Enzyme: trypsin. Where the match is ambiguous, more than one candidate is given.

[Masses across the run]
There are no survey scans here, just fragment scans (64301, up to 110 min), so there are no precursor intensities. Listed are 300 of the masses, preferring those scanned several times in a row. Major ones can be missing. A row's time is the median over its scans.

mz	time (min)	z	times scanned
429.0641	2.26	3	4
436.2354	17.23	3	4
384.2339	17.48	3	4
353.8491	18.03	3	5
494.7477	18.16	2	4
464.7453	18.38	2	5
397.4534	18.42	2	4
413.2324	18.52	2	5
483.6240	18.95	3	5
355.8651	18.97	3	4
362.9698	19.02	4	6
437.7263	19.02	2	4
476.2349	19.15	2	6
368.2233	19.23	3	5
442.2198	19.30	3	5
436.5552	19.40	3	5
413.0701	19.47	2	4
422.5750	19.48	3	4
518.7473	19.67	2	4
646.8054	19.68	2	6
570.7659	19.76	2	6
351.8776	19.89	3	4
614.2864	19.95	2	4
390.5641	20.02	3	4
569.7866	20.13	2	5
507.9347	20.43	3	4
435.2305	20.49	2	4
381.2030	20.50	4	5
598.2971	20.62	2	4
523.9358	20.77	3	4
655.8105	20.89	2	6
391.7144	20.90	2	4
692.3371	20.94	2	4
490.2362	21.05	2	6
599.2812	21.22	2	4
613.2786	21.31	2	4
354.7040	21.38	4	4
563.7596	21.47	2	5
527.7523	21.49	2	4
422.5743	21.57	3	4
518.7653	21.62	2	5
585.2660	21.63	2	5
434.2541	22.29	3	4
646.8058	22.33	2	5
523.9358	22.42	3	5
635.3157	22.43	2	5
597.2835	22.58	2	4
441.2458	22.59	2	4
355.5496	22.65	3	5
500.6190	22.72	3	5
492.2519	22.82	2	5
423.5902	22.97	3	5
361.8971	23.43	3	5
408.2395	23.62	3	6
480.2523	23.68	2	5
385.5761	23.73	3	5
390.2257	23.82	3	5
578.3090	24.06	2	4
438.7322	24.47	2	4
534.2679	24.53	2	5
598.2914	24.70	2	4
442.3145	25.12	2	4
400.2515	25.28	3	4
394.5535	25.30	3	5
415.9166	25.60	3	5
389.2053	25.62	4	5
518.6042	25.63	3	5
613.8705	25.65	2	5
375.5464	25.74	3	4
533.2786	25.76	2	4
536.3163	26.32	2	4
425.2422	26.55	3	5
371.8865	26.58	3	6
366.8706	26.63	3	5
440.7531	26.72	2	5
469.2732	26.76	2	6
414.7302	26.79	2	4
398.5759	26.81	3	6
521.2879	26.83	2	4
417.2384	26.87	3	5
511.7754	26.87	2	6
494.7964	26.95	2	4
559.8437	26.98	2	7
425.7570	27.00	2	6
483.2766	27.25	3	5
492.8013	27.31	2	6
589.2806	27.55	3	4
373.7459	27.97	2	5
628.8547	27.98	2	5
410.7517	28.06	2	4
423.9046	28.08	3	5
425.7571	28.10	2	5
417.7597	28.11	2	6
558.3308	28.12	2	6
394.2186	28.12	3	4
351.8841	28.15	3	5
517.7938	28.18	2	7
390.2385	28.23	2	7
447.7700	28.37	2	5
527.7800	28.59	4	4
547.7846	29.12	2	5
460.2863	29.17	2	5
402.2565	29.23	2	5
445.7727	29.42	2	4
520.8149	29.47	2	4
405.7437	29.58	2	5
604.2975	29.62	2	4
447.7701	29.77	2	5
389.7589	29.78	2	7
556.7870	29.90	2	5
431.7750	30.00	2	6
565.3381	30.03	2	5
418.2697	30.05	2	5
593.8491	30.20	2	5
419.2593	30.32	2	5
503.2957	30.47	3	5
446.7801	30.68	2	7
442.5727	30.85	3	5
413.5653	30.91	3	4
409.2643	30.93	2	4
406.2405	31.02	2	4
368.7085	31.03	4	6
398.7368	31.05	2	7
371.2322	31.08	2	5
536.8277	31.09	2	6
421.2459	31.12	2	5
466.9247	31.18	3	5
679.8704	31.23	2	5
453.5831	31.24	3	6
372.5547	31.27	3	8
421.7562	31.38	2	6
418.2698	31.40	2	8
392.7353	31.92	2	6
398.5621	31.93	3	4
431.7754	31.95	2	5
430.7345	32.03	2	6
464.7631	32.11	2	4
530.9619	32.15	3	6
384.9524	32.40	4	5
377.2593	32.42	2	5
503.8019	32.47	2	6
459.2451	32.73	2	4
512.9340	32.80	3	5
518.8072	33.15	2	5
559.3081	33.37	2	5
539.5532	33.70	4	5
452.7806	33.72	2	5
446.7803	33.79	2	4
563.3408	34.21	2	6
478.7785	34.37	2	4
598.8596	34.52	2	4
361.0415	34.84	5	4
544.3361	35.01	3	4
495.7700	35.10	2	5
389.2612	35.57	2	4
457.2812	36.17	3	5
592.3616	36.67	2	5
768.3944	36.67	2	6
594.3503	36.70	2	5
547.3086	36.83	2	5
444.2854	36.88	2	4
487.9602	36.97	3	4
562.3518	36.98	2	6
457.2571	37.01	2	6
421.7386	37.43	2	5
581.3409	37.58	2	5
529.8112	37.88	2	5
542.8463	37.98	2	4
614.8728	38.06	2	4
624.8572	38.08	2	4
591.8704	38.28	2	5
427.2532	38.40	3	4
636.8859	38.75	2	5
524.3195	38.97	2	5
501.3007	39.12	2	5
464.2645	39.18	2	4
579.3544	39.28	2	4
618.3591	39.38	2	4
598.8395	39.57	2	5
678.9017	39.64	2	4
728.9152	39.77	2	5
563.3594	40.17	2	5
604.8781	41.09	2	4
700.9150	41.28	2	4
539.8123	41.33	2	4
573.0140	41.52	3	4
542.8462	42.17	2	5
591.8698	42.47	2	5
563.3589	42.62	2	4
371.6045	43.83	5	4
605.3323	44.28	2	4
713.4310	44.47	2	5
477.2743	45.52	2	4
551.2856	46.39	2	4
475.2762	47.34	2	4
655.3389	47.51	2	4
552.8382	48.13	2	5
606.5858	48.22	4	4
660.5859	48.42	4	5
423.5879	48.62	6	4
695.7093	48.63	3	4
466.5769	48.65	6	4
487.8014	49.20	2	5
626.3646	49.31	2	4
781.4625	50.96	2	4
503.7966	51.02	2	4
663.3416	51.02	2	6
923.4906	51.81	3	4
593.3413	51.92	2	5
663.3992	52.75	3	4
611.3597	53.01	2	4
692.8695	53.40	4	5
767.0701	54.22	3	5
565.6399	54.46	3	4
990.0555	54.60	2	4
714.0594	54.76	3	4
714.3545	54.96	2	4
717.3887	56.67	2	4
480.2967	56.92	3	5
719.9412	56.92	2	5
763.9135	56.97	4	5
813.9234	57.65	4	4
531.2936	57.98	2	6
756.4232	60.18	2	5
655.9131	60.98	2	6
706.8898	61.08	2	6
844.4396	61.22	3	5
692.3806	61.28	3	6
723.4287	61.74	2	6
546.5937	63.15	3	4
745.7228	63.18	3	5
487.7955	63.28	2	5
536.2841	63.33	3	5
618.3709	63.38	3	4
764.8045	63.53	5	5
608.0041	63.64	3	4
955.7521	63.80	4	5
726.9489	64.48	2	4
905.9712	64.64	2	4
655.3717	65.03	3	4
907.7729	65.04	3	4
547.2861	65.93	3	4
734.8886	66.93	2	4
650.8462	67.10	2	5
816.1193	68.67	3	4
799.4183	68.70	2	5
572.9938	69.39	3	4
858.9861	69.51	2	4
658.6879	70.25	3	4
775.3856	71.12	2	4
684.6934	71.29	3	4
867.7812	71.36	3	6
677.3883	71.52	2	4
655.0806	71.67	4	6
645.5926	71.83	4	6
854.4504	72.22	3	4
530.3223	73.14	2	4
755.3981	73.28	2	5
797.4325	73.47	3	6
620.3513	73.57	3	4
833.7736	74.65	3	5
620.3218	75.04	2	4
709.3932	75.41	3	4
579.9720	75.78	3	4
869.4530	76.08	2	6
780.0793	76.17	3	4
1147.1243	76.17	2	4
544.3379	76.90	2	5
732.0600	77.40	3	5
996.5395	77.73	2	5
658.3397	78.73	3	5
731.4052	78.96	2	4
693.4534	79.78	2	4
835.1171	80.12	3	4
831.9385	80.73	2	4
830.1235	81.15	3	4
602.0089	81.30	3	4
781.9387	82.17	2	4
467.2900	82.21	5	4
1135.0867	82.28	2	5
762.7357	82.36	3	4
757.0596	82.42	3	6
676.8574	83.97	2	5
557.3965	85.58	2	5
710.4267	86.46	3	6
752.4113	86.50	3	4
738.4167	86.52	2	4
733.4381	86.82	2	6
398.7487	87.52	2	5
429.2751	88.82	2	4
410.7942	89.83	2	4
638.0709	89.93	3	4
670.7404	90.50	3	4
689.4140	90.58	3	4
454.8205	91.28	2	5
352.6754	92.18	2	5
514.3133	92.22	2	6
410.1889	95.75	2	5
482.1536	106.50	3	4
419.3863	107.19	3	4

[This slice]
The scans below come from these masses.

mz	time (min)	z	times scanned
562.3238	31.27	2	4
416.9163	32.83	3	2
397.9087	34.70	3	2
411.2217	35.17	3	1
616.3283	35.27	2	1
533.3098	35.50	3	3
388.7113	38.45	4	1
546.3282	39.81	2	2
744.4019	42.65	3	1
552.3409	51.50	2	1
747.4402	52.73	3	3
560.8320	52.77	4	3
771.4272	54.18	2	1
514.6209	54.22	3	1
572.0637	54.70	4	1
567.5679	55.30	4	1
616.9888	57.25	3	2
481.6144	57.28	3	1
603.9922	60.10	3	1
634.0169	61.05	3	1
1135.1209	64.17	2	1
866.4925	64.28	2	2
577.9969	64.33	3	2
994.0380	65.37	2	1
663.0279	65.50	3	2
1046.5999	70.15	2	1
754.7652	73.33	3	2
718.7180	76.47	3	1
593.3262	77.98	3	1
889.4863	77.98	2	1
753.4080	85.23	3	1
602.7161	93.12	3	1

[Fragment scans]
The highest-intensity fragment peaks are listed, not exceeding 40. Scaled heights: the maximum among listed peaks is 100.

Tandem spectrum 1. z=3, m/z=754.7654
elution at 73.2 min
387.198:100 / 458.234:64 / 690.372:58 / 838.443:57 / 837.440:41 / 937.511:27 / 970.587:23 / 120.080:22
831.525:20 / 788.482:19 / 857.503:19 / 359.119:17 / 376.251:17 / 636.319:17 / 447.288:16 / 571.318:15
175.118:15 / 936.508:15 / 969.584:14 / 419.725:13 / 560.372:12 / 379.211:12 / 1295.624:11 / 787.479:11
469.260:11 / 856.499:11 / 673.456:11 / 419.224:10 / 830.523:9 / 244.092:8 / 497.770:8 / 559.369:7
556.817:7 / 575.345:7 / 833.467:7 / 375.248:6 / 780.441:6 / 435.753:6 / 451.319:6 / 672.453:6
Fragment annotation: 379.211 [b4²⁺], 435.753 [b5²⁺], 451.319 [y1], 556.817 [b7²⁺]
Sequence: [+304.2071]-VTDHILEVESGDIVK[+304.2071]
Conf.: 90%

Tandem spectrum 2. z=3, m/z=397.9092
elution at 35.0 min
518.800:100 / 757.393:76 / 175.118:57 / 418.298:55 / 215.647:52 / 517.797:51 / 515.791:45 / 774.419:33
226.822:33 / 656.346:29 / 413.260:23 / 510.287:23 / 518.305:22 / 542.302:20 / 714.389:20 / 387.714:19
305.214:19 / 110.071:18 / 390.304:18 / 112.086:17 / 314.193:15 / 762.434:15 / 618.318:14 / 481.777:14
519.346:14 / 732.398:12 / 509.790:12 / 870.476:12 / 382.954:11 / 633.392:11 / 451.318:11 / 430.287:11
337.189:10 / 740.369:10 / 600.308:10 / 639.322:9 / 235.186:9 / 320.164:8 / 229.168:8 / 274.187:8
Fragment annotation: 112.086 [immonium R-NH3], 175.118 [y1], 215.647 [y3²⁺], 305.214 [tag ion], 314.193 [y2-NH3], 337.189 [y5²⁺], 387.714 [y6²⁺], 390.304 [a1], 413.260 [y3-NH3], 418.298 [b1], 430.287 [y3], 519.346 [b2], 542.302 [y4-NH3], 633.392 [b3], 656.346 [y5-NH3], 757.393 [y6-NH3], 762.434 [b4], 774.419 [y6]
Sequence: [+304.2071]-ITNEVRR
Conf.: 80%

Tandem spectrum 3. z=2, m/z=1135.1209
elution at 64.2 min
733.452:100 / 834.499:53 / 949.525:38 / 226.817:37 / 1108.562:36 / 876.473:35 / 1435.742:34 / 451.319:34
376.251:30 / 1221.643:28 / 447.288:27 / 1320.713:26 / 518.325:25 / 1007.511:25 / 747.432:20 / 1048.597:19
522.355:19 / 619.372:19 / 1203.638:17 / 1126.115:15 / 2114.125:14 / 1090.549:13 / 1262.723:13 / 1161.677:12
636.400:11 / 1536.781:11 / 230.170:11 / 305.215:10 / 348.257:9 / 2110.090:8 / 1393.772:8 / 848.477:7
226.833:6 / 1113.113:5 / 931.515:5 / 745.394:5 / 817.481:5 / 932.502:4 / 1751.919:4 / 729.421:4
Fragment annotation: 305.215 [tag ion], 348.257 [a1], 376.251 [b1], 447.288 [b2], 451.319 [y1], 518.325 [b3], 522.355 [y2], 619.372 [b4], 636.400 [y3], 729.421 [b5-H2O], 733.452 [y4], 747.432 [b5], 834.499 [y5], 848.477 [a6], 876.473 [b6], 931.515 [y6-H2O], 932.502 [y6-NH3], 949.525 [y6], 1007.511 [b7], 1048.597 [y7], 1090.549 [b8-H2O], 1108.562 [b8], 1126.115 [precursor-H2O²⁺], 1161.677 [y8], 1203.638 [b9-H2O], 1221.643 [b9], 1262.723 [y9], 1320.713 [b10], 1393.772 [y10], 1435.742 [b11], 1536.781 [b12], 1751.919 [y13]
Sequence: [+304.2071]-AAATQEMTLVDTPNAK[+304.2071]
Conf.: 99%

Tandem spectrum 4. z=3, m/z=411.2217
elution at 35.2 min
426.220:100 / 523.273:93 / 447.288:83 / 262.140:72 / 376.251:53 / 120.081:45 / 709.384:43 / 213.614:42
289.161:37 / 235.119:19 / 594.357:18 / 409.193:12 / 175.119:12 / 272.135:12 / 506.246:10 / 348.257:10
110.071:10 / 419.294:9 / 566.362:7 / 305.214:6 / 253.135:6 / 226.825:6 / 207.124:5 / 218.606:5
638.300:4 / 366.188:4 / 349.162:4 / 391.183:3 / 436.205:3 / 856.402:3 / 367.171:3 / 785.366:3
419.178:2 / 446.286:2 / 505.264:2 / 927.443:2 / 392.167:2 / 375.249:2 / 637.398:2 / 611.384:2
Fragment annotation: 110.071 [immonium H], 120.081 [immonium F], 175.119 [y1], 207.124 [int. PH-CO], 213.614 [y3²⁺], 235.119 [int. PH], 262.140 [y4²⁺], 272.135 [y2-NH3], 289.161 [y2], 305.214 [tag ion], 348.257 [a1], 349.162 [int. PHN], 376.251 [b1], 409.193 [y3-NH3], 419.294 [a2], 426.220 [y3], 447.288 [b2], 505.264 [y4-H2O], 506.246 [y4-NH3], 523.273 [y4], 566.362 [a3], 594.357 [b3], 638.300 [y5], 709.384 [b4], 785.366 [y6], 856.402 [y7]
Sequence: [+304.2071]-AAFDPHNR
Conf.: 99%

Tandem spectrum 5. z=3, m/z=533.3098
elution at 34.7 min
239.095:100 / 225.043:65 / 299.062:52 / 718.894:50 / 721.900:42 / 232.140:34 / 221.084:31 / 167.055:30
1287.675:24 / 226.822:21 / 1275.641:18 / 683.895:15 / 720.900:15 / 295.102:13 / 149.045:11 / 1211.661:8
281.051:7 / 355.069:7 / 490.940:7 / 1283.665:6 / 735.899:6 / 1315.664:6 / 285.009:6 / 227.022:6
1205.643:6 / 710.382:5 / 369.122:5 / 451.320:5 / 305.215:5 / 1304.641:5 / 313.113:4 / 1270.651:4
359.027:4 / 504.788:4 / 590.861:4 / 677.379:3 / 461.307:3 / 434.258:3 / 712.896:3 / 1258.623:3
Fragment annotation: 232.140 [y2], 305.215 [tag ion], 461.307 [b2], 504.788 [y7²⁺], 590.861 [b6²⁺], 677.379 [b4], 683.895 [b8²⁺]
Sequence: [+304.2071]-GVESAK[+304.2071]ADGR
Conf.: 90%

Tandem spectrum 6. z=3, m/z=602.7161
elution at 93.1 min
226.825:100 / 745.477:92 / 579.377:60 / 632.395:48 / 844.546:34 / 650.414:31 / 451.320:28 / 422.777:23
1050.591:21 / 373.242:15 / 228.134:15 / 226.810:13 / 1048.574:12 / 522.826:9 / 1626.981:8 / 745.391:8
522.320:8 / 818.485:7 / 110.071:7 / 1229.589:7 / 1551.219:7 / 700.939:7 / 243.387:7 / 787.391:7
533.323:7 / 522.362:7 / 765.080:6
Fragment annotation: 228.134 [int. VQ], 451.320 [y1], 522.362 [y2], 522.826 [y8-NH3²⁺], 533.323 [b2], 579.377 [y3], 632.395 [b3], 650.414 [y4], 745.477 [b4], 844.546 [b5]
Sequence: [+304.2071]-IDVIVQALAGAK[+304.2071]
Conf.: 99%

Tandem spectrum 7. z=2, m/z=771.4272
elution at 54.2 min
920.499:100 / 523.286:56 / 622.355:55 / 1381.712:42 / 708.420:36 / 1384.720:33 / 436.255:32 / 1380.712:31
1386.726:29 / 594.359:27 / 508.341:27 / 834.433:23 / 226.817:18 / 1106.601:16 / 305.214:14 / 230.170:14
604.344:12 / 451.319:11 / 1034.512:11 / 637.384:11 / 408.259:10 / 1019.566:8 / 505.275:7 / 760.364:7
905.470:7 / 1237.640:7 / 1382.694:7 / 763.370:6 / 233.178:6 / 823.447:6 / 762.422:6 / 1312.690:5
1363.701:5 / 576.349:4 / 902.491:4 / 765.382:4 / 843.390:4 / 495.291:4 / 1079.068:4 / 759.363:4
Fragment annotation: 305.214 [tag ion], 408.259 [a1], 436.255 [b1], 451.319 [y1], 495.291 [a2], 505.275 [b2-H2O], 508.341 [y2], 523.286 [b2], 594.359 [a3], 604.344 [b3-H2O], 622.355 [b3], 637.384 [y3], 708.420 [y4], 762.422 [precursor-H2O²⁺], 823.447 [y5], 834.433 [b5], 902.491 [y6-H2O], 905.470 [b6], 920.499 [y6], 1019.566 [y7], 1034.512 [b7], 1106.601 [y8]
Sequence: [+304.2071]-MSVPDAEGK[+304.2071]
Conf.: 99%

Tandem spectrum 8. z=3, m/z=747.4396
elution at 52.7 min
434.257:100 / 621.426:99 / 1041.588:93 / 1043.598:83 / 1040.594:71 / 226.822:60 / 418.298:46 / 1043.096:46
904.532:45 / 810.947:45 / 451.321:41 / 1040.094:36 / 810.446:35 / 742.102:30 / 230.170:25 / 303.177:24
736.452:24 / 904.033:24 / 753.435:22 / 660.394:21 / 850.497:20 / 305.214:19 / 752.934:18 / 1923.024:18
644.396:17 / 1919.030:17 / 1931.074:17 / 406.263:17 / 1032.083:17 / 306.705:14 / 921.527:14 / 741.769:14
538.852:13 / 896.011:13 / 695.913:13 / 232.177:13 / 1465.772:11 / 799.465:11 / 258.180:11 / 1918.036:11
Fragment annotation: 305.214 [tag ion], 406.263 [a1], 434.257 [b1], 451.321 [y1], 538.852 [b4²⁺], 621.426 [y3], 644.396 [b3], 660.394 [b6²⁺], 695.913 [b7²⁺], 736.452 [y4], 741.769 [precursor-NH3³⁺], 742.102 [precursor-NH3³⁺ iso1], 752.934 [b8²⁺], 753.435 [b8²⁺ iso1], 810.446 [b9²⁺], 810.947 [b9²⁺ iso1], 850.497 [y5], 904.033 [y11²⁺], 904.532 [y11²⁺ iso1], 921.527 [y6]
Sequence: [+304.2071]-EPIK[+304.2071]NEANN[+0.9840]GLK[+304.2071]
Conf.: 99%

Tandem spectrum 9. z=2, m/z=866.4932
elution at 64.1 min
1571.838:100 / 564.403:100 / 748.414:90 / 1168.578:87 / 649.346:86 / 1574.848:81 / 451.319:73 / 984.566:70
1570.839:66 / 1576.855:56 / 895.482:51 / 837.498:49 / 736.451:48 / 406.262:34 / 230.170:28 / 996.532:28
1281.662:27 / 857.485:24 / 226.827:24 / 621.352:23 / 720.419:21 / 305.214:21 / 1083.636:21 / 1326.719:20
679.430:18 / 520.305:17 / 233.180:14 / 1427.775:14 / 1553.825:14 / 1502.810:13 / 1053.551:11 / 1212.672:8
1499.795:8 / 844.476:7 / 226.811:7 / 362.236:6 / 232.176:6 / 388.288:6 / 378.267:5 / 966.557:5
Fragment annotation: 305.214 [tag ion], 378.267 [a1], 406.262 [b1], 451.319 [y1], 520.305 [b2], 564.403 [y2], 621.352 [a3], 649.346 [b3], 679.430 [y3], 720.419 [a4], 736.451 [y4], 748.414 [b4], 837.498 [y5], 857.485 [precursor-H2O²⁺], 895.482 [b5], 966.557 [y6-H2O], 984.566 [y6], 996.532 [b6], 1053.551 [b7], 1083.636 [y7], 1168.578 [b8], 1212.672 [y8], 1281.662 [b9], 1326.719 [y9]
Sequence: [+304.2071]-TNEVFTGDIK[+304.2071]
Conf.: 99%

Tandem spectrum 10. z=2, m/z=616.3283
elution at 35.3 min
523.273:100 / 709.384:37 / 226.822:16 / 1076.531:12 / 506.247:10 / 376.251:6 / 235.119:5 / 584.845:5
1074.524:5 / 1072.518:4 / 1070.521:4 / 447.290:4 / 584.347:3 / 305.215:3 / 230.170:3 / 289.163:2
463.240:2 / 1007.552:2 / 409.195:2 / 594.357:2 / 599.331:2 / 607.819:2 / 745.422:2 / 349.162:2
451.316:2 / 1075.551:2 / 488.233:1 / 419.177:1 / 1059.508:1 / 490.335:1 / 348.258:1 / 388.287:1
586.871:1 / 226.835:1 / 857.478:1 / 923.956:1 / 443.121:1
Same neutral mass as scan 4, at another charge and at about the same time. The peaks in common include scan 4's b1, b2, b3, b4, y2 and y4.
Fragment annotation: 235.119 [int. PH], 289.163 [y2], 305.215 [tag ion], 348.258 [a1], 349.162 [int. PHN], 376.251 [b1], 409.195 [y3-NH3], 447.290 [b2], 506.247 [y4-NH3], 523.273 [y4], 594.357 [b3], 607.819 [precursor-NH3²⁺], 709.384 [b4]
Sequence: [+304.2071]-AAFDPHNR
Conf.: 90%

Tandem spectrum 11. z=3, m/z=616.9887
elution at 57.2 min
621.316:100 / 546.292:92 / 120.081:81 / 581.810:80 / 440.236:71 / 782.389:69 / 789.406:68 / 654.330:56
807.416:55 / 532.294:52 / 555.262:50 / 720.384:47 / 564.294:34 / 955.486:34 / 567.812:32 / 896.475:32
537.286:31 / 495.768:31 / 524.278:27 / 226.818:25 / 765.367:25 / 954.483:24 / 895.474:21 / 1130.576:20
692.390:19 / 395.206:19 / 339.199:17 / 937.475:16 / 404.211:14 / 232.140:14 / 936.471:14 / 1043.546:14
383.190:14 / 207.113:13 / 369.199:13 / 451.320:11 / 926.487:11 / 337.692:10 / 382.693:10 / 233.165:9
Fragment annotation: 120.081 [immonium F], 232.140 [y2], 369.199 [y3], 382.693 [y7-H2O²⁺], 440.236 [y4], 555.262 [y5], 564.294 [b3], 621.316 [b4], 654.330 [y6], 692.390 [a5], 720.384 [b5], 765.367 [y7-NH3], 782.389 [y7], 789.406 [b6-H2O], 807.416 [b6], 895.474 [y8], 926.487 [a7], 936.471 [b7-H2O], 937.475 [b7-H2O iso1], 954.483 [b7]
Sequence: [+304.2071]-GSDGVSFIQVDAHGR
Conf.: 99%

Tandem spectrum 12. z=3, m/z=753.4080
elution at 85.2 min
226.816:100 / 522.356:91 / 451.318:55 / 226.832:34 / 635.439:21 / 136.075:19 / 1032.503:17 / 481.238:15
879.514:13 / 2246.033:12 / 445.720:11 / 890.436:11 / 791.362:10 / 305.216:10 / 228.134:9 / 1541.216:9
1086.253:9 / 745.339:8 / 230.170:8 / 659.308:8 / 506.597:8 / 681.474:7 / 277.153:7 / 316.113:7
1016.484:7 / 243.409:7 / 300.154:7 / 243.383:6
Fragment annotation: 136.075 [immonium Y], 228.134 [b2], 277.153 [int. YL], 300.154 [int. LAD], 305.216 [tag ion], 316.113 [int. ADE], 451.318 [y1], 522.356 [y2], 635.439 [y3], 791.362 [b7], 879.514 [y5], 890.436 [b8], 1032.503 [b10]
Sequence: VQNASYQVAAYLADEIAK[+304.2071]
Conf.: 90%

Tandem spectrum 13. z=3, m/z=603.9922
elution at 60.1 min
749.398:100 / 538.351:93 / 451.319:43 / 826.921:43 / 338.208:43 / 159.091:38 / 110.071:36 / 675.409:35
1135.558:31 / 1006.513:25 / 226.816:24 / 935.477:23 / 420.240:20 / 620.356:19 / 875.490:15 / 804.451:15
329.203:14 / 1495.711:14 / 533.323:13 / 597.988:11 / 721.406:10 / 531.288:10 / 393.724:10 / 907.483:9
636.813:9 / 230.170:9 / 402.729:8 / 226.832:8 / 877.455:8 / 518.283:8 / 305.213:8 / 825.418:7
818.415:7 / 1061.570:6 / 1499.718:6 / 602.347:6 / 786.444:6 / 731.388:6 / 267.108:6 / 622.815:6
Fragment annotation: 110.071 [immonium H], 159.091 [immonium W], 267.108 [int. EH], 305.213 [tag ion], 329.203 [y3-H2O²⁺], 338.208 [y3²⁺], 393.724 [y4-H2O²⁺], 402.729 [y4²⁺], 420.240 [b1], 451.319 [y1], 531.288 [y6²⁺], 533.323 [b2], 538.351 [y2], 597.988 [precursor-H2O³⁺], 602.347 [b3-H2O], 620.356 [b3], 636.813 [b8²⁺], 675.409 [y3], 721.406 [a4], 731.388 [b4-H2O], 749.398 [b4], 786.444 [y4-H2O], 804.451 [y4], 875.490 [y5], 907.483 [a5], 935.477 [b5], 1006.513 [b6], 1061.570 [y6], 1135.558 [b7]
Sequence: [+304.2071]-DLSEWAEHSK[+304.2071]
Conf.: 99%

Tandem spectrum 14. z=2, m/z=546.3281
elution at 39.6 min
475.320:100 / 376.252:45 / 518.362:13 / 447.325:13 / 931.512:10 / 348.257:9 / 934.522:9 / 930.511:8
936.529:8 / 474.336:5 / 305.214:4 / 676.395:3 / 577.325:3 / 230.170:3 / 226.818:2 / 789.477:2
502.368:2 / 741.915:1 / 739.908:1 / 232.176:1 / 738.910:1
Fragment annotation: 305.214 [tag ion], 577.325 [b3], 676.395 [b4], 789.477 [b5]
Sequence: [+304.2071]-SANVLQR
Conf.: 90%

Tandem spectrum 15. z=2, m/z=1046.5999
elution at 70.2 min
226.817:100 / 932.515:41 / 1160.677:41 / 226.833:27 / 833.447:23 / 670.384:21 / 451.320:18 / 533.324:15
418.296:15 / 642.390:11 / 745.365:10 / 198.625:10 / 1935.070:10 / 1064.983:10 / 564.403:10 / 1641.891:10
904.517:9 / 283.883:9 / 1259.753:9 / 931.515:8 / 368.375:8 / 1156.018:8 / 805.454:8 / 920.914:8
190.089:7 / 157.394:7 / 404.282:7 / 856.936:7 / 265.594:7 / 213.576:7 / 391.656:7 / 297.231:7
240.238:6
Fragment annotation: 404.282 [b1], 451.320 [y1], 533.324 [b2], 564.403 [y2], 642.390 [a3], 670.384 [b3], 805.454 [a4], 833.447 [b4], 904.517 [a5], 932.515 [b5], 1160.677 [y8], 1259.753 [y9], 1641.891 [b12]
Sequence: [+304.2071]-VEHYVPAVEEAIK[+304.2071]
Conf.: 99%

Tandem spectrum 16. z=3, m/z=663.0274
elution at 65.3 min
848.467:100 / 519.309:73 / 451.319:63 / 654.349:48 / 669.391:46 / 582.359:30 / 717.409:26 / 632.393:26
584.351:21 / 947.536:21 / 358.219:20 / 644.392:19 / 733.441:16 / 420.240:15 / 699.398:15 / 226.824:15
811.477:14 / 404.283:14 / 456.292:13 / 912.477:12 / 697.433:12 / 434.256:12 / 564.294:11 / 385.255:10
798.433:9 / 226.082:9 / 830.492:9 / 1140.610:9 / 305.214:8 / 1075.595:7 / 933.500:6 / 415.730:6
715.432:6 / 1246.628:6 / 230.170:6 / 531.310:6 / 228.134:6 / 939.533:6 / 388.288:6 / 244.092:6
Fragment annotation: 226.082 [int. NE-H2O], 228.134 [int. VQ], 244.092 [int. NE], 305.214 [tag ion], 404.283 [b1], 451.319 [y1], 519.309 [b2], 582.359 [y2], 632.393 [b3], 669.391 [y3], 715.432 [b4-H2O], 733.441 [b4], 798.433 [y4], 848.467 [b5], 912.477 [y5], 947.536 [b6], 1075.595 [b7]
Sequence: [+304.2071]-VDLTDVQNESMK[+304.2071]
Conf.: 99%

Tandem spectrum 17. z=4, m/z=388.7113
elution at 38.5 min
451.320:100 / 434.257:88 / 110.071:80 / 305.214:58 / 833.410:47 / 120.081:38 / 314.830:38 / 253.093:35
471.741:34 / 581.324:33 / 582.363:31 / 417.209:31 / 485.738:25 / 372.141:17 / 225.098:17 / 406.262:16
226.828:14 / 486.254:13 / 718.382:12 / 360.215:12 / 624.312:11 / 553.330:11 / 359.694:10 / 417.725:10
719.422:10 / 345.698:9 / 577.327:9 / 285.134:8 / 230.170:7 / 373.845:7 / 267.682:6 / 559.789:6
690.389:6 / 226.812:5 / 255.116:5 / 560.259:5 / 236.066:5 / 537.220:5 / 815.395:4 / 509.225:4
Fragment annotation: 110.071 [immonium H], 120.081 [immonium F], 225.098 [int. HD-CO], 253.093 [int. HD], 285.134 [int. FH], 305.214 [tag ion], 359.694 [b3²⁺], 360.215 [y3²⁺], 406.262 [a1], 417.209 [b4²⁺], 417.725 [y4²⁺], 434.257 [b1], 451.320 [y1], 485.738 [b5²⁺], 486.254 [y5²⁺], 537.220 [int. FHDH], 553.330 [a2], 559.789 [y6²⁺], 581.324 [b2], 582.363 [y2], 690.389 [a3], 718.382 [b3], 719.422 [y3], 815.395 [b4-H2O], 833.410 [b4]
Sequence: [+304.2071]-EFHDHMK[+304.2071]
Conf.: 99%

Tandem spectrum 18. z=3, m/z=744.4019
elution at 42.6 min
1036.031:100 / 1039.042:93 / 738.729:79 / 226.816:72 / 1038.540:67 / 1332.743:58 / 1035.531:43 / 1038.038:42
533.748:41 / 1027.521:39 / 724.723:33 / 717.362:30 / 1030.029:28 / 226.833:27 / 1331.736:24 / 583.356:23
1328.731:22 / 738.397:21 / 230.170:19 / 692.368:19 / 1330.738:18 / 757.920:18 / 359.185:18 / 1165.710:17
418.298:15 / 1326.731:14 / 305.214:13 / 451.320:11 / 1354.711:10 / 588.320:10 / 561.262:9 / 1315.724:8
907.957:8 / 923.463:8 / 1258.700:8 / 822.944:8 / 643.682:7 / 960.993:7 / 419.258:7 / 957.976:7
Fragment annotation: 305.214 [tag ion], 359.185 [y5²⁺], 418.298 [b1], 533.748 [y8²⁺], 583.356 [b5²⁺], 588.320 [y4], 717.362 [y5], 738.397 [precursor-H2O³⁺], 738.729 [precursor-NH3³⁺], 757.920 [b8²⁺], 1165.710 [b5]
Sequence: [+304.2071]-IAK[+304.2071]EDYADEQRER
Conf.: 90%

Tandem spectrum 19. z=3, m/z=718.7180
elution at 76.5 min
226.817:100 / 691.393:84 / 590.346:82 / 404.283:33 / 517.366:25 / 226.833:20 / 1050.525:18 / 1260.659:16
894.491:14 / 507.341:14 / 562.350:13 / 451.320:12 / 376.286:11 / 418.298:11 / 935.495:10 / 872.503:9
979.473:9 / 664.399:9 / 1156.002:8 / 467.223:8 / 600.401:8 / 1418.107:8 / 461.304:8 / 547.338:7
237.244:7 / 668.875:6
Fragment annotation: 418.298 [b1], 467.223 [y3], 517.366 [b2], 600.401 [b3-CH4SO], 664.399 [b3], 894.491 [b5], 979.473 [y8], 1050.525 [y9], 1260.659 [y11]
Sequence: [+304.2071]-LVM[+15.9949]TEPLAADNIVEYR
Conf.: 90%

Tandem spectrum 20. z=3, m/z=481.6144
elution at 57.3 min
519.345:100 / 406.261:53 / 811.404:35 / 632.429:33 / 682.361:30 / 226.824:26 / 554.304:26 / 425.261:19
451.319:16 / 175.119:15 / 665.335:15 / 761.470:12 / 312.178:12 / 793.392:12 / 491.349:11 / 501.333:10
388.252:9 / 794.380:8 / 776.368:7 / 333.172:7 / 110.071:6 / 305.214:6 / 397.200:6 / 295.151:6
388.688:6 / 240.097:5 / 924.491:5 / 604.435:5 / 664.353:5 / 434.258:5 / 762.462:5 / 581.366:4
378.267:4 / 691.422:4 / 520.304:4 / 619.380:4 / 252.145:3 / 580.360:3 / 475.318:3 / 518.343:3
Fragment annotation: 110.071 [immonium H], 175.119 [y1], 295.151 [y2-NH3], 305.214 [tag ion], 312.178 [y2], 333.172 [y5-NH3²⁺], 378.267 [a1], 397.200 [y6-H2O²⁺], 406.261 [b1], 425.261 [y3], 491.349 [a2], 501.333 [b2-H2O], 519.345 [b2], 554.304 [y4], 604.435 [a3], 632.429 [b3], 664.353 [y5-H2O], 665.335 [y5-NH3], 682.361 [y5], 761.470 [b4], 793.392 [y6-H2O], 794.380 [y6-NH3], 811.404 [y6], 924.491 [y7]
Sequence: [+304.2071]-TLIEQELHR
Conf.: 99%

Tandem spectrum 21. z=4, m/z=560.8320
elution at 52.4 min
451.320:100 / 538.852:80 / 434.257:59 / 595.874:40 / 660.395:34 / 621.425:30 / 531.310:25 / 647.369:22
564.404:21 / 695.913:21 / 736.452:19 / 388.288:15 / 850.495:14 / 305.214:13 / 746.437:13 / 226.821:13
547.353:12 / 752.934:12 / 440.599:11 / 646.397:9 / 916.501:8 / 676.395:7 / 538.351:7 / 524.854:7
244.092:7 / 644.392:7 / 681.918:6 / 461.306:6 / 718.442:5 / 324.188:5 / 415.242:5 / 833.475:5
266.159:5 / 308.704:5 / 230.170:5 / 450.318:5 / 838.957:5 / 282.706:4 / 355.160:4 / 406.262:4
The same neutral mass as scan 8, at another charge and at about the same time. Recurring here: scan 8's b4²⁺, b6²⁺, b7²⁺, b8²⁺, y1, y3, y4 and y5.
Fragment annotation: 244.092 [int. NE], 282.706 [y2²⁺], 305.214 [tag ion], 406.262 [a1], 434.257 [b1], 451.320 [y1], 531.310 [b2], 538.852 [b4²⁺], 547.353 [int. K[+304.2071]N], 564.404 [y2], 595.874 [b5²⁺], 621.425 [y3], 644.392 [b3], 660.395 [b6²⁺], 676.395 [int. K[+304.2071]NE], 695.913 [b7²⁺], 718.442 [y4-H2O], 736.452 [y4], 752.934 [b8²⁺], 833.475 [y5-NH3], 838.957 [b10²⁺], 850.495 [y5]
Sequence: [+304.2071]-EPIK[+304.2071]NEANN[+0.9840]GLK[+304.2071]
Conf.: 99%

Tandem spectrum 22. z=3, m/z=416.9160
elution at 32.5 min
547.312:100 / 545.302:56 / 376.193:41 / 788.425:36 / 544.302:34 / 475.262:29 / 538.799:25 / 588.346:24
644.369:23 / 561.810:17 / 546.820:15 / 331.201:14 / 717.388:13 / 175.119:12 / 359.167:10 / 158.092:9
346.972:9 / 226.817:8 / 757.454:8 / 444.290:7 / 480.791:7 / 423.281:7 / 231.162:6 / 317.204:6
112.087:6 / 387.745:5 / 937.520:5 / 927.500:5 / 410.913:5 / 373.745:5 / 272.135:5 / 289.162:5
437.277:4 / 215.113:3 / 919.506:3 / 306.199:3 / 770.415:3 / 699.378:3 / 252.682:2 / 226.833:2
Fragment annotation: 112.087 [immonium R-NH3], 158.092 [y1-NH3], 175.119 [y1], 215.113 [y2-NH3], 231.162 [b1²⁺], 272.135 [y3-NH3], 289.162 [y3], 331.201 [b3²⁺], 359.167 [y4-NH3], 376.193 [y4], 387.745 [b4²⁺], 410.913 [precursor-H2O³⁺], 437.277 [b5²⁺], 475.262 [y5], 480.791 [b6²⁺], 588.346 [y6], 644.369 [b3-NH3], 699.378 [y7-H2O], 717.388 [y7], 757.454 [b4-NH3], 770.415 [y8-H2O], 788.425 [y8]
Sequence: [+304.2071]-RAELVSGGR
Conf.: 99%

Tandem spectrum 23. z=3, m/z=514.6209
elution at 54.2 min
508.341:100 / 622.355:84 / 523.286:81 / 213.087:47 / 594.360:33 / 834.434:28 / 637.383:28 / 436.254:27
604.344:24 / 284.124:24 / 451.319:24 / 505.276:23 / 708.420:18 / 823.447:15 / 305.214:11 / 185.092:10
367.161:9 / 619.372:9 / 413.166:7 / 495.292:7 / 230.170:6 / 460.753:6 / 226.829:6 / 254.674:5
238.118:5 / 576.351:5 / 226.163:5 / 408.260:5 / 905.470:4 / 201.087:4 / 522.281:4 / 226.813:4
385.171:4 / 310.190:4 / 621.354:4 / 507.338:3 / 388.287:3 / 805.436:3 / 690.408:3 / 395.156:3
The same neutral mass as scan 7, in a different charge state and at about the same time. The peaks in common include scan 7's b3, b5, b6, y1, y2, y3, y4 and y5.
Fragment annotation: 185.092 [int. PD-CO], 201.087 [int. AE], 213.087 [int. PD], 226.163 [y1²⁺], 254.674 [y2²⁺], 284.124 [int. PDA], 305.214 [tag ion], 310.190 [y3-H2O²⁺], 408.260 [a1], 413.166 [int. PDAE], 436.254 [b1], 451.319 [y1], 460.753 [y6²⁺], 495.292 [a2], 505.276 [b2-H2O], 508.341 [y2], 523.286 [b2], 594.360 [a3], 604.344 [b3-H2O], 619.372 [y3-H2O], 622.355 [b3], 637.383 [y3], 690.408 [y4-H2O], 708.420 [y4], 805.436 [y5-H2O], 823.447 [y5], 834.434 [b5], 905.470 [b6]
Sequence: [+304.2071]-MSVPDAEGK[+304.2071]
Conf.: 99%

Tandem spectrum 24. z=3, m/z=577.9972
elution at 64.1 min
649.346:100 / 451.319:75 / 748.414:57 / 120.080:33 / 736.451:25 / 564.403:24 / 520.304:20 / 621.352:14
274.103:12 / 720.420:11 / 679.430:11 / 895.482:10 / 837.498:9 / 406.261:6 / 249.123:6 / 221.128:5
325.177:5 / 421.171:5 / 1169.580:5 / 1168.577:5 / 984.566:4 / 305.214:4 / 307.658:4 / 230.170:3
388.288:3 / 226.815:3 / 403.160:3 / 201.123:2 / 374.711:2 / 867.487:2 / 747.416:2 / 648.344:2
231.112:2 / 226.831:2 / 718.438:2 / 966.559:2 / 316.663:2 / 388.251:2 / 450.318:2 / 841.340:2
Same neutral mass as scan 9, at another charge and at about the same time. Recurring here: that scan's b5, b8, y1, y2, y3, y4, y5 and y6.
Fragment annotation: 120.080 [immonium F], 221.128 [int. FT-CO], 231.112 [int. FT-H2O], 249.123 [int. FT], 274.103 [int. TGD], 305.214 [tag ion], 406.261 [b1], 421.171 [int. FTGD], 451.319 [y1], 520.304 [b2], 564.403 [y2], 621.352 [a3], 649.346 [b3], 679.430 [y3], 718.438 [y4-H2O], 720.420 [a4], 736.451 [y4], 748.414 [b4], 837.498 [y5], 867.487 [a5], 895.482 [b5], 966.559 [y6-H2O], 984.566 [y6], 1168.577 [b8], 1169.580 [b8 iso1]
Sequence: [+304.2071]-TNEVFTGDIK[+304.2071]
Conf.: 99%

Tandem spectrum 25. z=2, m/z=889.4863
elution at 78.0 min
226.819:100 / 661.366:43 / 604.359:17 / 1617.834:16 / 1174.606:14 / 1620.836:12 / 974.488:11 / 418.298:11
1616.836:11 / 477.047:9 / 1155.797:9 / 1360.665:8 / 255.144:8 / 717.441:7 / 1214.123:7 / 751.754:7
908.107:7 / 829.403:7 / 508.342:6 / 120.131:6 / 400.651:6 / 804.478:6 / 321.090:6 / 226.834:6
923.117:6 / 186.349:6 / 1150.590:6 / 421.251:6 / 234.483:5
Fragment annotation: 255.144 [y2-NH3], 418.298 [b1], 604.359 [b3], 661.366 [y5], 717.441 [b4], 804.478 [b5], 974.488 [y8], 1174.606 [y10], 1360.665 [y12]
Sequence: [+304.2071]-IADLSPTN[+0.9840]EFIPR
Conf.: 85%

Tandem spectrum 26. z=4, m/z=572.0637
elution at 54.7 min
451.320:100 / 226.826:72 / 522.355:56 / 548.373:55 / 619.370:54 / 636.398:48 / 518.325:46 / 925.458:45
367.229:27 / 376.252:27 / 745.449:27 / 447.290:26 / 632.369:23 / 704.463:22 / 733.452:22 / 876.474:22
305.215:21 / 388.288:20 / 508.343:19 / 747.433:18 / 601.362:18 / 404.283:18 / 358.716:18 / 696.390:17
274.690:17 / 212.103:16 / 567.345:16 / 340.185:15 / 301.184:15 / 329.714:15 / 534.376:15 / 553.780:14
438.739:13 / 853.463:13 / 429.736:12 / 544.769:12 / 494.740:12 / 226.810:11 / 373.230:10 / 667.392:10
Compared with scan 3, this peptide measures about 16.00 Da heavier. Recurring here: scan 3's b3, b4, b5, b6, y1, y2, y3 and y4.
Fragment annotation: 212.103 [int. PN], 305.215 [tag ion], 358.716 [y4-NH3²⁺], 367.229 [y4²⁺], 376.252 [b1], 447.290 [b2], 451.320 [y1], 518.325 [b3], 522.355 [y2], 601.362 [b4-H2O], 619.370 [b4], 636.398 [y3], 733.452 [y4], 747.433 [b5], 876.474 [b6]
Sequence: [+304.2071]-AAATQEM[+15.9949]TLVDTPNAK[+304.2071]
Conf.: 99%

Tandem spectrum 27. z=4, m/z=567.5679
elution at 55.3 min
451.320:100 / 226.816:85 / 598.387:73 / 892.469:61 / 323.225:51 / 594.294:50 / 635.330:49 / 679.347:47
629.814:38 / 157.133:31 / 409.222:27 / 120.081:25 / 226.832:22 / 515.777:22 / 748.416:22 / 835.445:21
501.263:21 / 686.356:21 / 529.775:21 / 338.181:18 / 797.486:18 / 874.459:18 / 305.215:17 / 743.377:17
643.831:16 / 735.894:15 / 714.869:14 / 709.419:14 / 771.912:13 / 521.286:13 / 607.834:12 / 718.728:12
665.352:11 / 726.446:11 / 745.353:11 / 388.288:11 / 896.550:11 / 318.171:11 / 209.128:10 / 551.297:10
Fragment annotation: 120.081 [immonium F], 305.215 [tag ion], 451.320 [y1], 598.387 [y2], 686.356 [b10²⁺], 709.419 [y3-NH3], 726.446 [y3], 735.894 [b11²⁺], 797.486 [y4], 835.445 [b13²⁺], 896.550 [y5]
Sequence: [+304.2071]-LAGETLSEHEVAQFK[+304.2071]
Conf.: 90%

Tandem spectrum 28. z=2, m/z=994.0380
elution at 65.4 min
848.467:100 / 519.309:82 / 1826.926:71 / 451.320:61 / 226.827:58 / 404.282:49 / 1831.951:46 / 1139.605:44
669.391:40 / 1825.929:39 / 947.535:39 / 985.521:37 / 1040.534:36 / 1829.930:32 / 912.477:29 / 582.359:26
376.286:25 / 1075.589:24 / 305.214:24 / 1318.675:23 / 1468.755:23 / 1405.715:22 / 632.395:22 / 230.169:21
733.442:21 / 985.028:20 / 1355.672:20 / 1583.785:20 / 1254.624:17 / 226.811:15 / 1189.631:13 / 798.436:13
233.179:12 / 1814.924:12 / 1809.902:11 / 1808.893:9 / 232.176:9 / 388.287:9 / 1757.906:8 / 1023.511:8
Same neutral mass as scan 16, at another charge and at about the same time. The peaks in common include scan 16's b5, b6, b7, y1, y2, y3, y4 and y5.
Fragment annotation: 305.214 [tag ion], 376.286 [a1], 404.282 [b1], 451.320 [y1], 519.309 [b2], 582.359 [y2], 632.395 [b3], 669.391 [y3], 733.442 [b4], 798.436 [y4], 848.467 [b5], 912.477 [y5], 947.535 [b6], 985.028 [precursor-H2O²⁺], 985.521 [precursor-NH3²⁺], 1023.511 [y6-NH3], 1040.534 [y6], 1075.589 [b7], 1139.605 [y7], 1189.631 [b8], 1254.624 [y8], 1318.675 [b9], 1355.672 [y9], 1405.715 [b10], 1468.755 [y10], 1583.785 [y11]
Sequence: [+304.2071]-VDLTDVQNESMK[+304.2071]
Conf.: 99%

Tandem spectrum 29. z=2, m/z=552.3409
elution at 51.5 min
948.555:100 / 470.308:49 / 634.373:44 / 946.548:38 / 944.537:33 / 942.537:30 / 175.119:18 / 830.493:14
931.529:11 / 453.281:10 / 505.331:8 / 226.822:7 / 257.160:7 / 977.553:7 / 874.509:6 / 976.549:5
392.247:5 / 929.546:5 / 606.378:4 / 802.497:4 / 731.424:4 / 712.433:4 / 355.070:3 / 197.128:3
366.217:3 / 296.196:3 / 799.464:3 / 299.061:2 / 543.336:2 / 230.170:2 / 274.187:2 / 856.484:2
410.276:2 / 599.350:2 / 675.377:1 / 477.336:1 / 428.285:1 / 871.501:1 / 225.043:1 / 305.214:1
Fragment annotation: 175.119 [y1], 257.160 [y2-NH3], 274.187 [y2], 296.196 [int. PVV], 305.214 [tag ion], 392.247 [b1], 453.281 [y4-NH3], 470.308 [y4], 477.336 [a2], 505.331 [b2], 543.336 [precursor-H2O²⁺], 599.350 [y5], 606.378 [a3], 634.373 [b3], 712.433 [y6], 731.424 [b4], 802.497 [a5], 830.493 [b5]
Sequence: [+304.2071]-SLEPVVR
Conf.: 99%

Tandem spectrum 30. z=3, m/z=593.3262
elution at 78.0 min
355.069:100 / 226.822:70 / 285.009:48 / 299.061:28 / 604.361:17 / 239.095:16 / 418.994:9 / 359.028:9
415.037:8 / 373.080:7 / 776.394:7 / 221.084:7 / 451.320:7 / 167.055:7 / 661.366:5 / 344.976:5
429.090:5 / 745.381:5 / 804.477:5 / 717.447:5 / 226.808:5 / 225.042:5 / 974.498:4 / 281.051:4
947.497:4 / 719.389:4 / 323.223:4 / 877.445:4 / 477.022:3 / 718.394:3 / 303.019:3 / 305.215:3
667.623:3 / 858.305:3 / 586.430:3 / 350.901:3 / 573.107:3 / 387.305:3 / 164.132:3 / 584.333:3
Same neutral mass as scan 25, at another charge and at about the same time. The peaks in common include that scan's b3, b4, b5, y5 and y8.
Fragment annotation: 305.215 [tag ion], 604.361 [b3], 661.366 [y5], 717.447 [b4], 776.394 [y6], 804.477 [b5], 877.445 [y7], 974.498 [y8]
Sequence: [+304.2071]-IADLSPTN[+0.9840]EFIPR
Conf.: 85%

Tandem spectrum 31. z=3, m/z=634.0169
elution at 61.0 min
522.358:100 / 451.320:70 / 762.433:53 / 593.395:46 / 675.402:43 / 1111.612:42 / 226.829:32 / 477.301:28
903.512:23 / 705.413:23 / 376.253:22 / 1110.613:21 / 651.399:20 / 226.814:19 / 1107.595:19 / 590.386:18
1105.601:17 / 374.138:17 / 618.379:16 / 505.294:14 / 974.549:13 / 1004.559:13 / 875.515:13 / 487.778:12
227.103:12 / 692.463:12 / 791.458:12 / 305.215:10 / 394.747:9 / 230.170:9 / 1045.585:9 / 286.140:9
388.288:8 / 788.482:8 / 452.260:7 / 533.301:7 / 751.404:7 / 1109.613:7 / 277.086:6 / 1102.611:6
Fragment annotation: 277.086 [int. M[+15.9949]E], 286.140 [int. GLD], 305.215 [tag ion], 376.253 [b1], 451.320 [y1], 477.301 [a2], 505.294 [b2], 522.358 [y2], 590.386 [a3], 618.379 [b3], 651.399 [y3], 675.402 [b4], 788.482 [b5], 791.458 [y5-CH4SO], 903.512 [b6], 974.549 [b7], 1045.585 [b8], 1102.611 [b9]
Sequence: [+304.2071]-AELGLDAAGM[+15.9949]EAK[+304.2071]
Conf.: 99%
Likely co-fragmented peptide: [+304.2071]-ATIDGLENM[+15.9949]NSPEM[+15.9949]VAAK[+304.2071] (4+), giving 593.395 [y3], 692.463 [y4], 705.413 [b4], 762.433 [b5], 875.515 [b6], 1004.559 [b7]

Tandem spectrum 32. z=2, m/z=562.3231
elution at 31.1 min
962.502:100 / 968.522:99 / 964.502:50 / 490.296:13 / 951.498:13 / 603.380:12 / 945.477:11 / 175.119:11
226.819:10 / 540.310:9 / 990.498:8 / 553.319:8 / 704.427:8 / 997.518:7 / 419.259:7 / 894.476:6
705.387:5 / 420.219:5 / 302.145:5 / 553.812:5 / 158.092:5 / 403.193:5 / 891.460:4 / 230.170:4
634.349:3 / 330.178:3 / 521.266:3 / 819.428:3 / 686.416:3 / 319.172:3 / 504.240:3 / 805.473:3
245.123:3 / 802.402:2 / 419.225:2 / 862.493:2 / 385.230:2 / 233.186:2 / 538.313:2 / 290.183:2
Fragment annotation: 158.092 [y1-NH3], 175.119 [y1], 245.123 [y2-NH3], 302.145 [y3-NH3], 319.172 [y3], 403.193 [y4-NH3], 419.259 [b1], 420.219 [y4], 490.296 [b2], 504.240 [y5-NH3], 521.266 [y5], 553.319 [precursor-H2O²⁺], 553.812 [precursor-NH3²⁺], 603.380 [b3], 634.349 [y6], 686.416 [b4-H2O], 704.427 [b4], 705.387 [y7], 805.473 [b5], 862.493 [b6]
Sequence: [+304.2071]-NAITTGSR
Conf.: 99%

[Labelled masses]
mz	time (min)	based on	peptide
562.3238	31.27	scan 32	[+304.2071]-NAITTGSR
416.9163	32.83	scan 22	[+304.2071]-RAELVSGGR
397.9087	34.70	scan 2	[+304.2071]-ITNEVRR (uncertain)
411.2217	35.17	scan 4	[+304.2071]-AAFDPHNR
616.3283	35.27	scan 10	[+304.2071]-AAFDPHNR
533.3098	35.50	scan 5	[+304.2071]-GVESAK[+304.2071]ADGR
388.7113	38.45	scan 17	[+304.2071]-EFHDHMK[+304.2071]
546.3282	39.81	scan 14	[+304.2071]-SANVLQR
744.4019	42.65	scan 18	[+304.2071]-IAK[+304.2071]EDYADEQRER
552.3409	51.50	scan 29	[+304.2071]-SLEPVVR
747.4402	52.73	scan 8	[+304.2071]-EPIK[+304.2071]NEANN[+0.9840]GLK[+304.2071]
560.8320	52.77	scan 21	[+304.2071]-EPIK[+304.2071]NEANN[+0.9840]GLK[+304.2071]
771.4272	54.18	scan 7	[+304.2071]-MSVPDAEGK[+304.2071]
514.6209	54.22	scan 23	[+304.2071]-MSVPDAEGK[+304.2071]
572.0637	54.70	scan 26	[+304.2071]-AAATQEM[+15.9949]TLVDTPNAK[+304.2071]
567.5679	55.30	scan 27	[+304.2071]-LAGETLSEHEVAQFK[+304.2071]
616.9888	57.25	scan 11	[+304.2071]-GSDGVSFIQVDAHGR
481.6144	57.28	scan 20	[+304.2071]-TLIEQELHR
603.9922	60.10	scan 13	[+304.2071]-DLSEWAEHSK[+304.2071]
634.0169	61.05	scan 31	[+304.2071]-AELGLDAAGM[+15.9949]EAK[+304.2071]
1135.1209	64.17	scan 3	[+304.2071]-AAATQEMTLVDTPNAK[+304.2071]
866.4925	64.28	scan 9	[+304.2071]-TNEVFTGDIK[+304.2071]
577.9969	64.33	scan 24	[+304.2071]-TNEVFTGDIK[+304.2071]
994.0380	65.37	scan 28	[+304.2071]-VDLTDVQNESMK[+304.2071]
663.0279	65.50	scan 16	[+304.2071]-VDLTDVQNESMK[+304.2071]
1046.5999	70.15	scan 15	[+304.2071]-VEHYVPAVEEAIK[+304.2071]
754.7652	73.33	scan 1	[+304.2071]-VTDHILEVESGDIVK[+304.2071]
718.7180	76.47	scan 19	[+304.2071]-LVM[+15.9949]TEPLAADNIVEYR
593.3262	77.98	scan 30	[+304.2071]-IADLSPTN[+0.9840]EFIPR
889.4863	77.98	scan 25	[+304.2071]-IADLSPTN[+0.9840]EFIPR
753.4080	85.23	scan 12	VQNASYQVAAYLADEIAK[+304.2071]
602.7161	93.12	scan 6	[+304.2071]-IDVIVQALAGAK[+304.2071]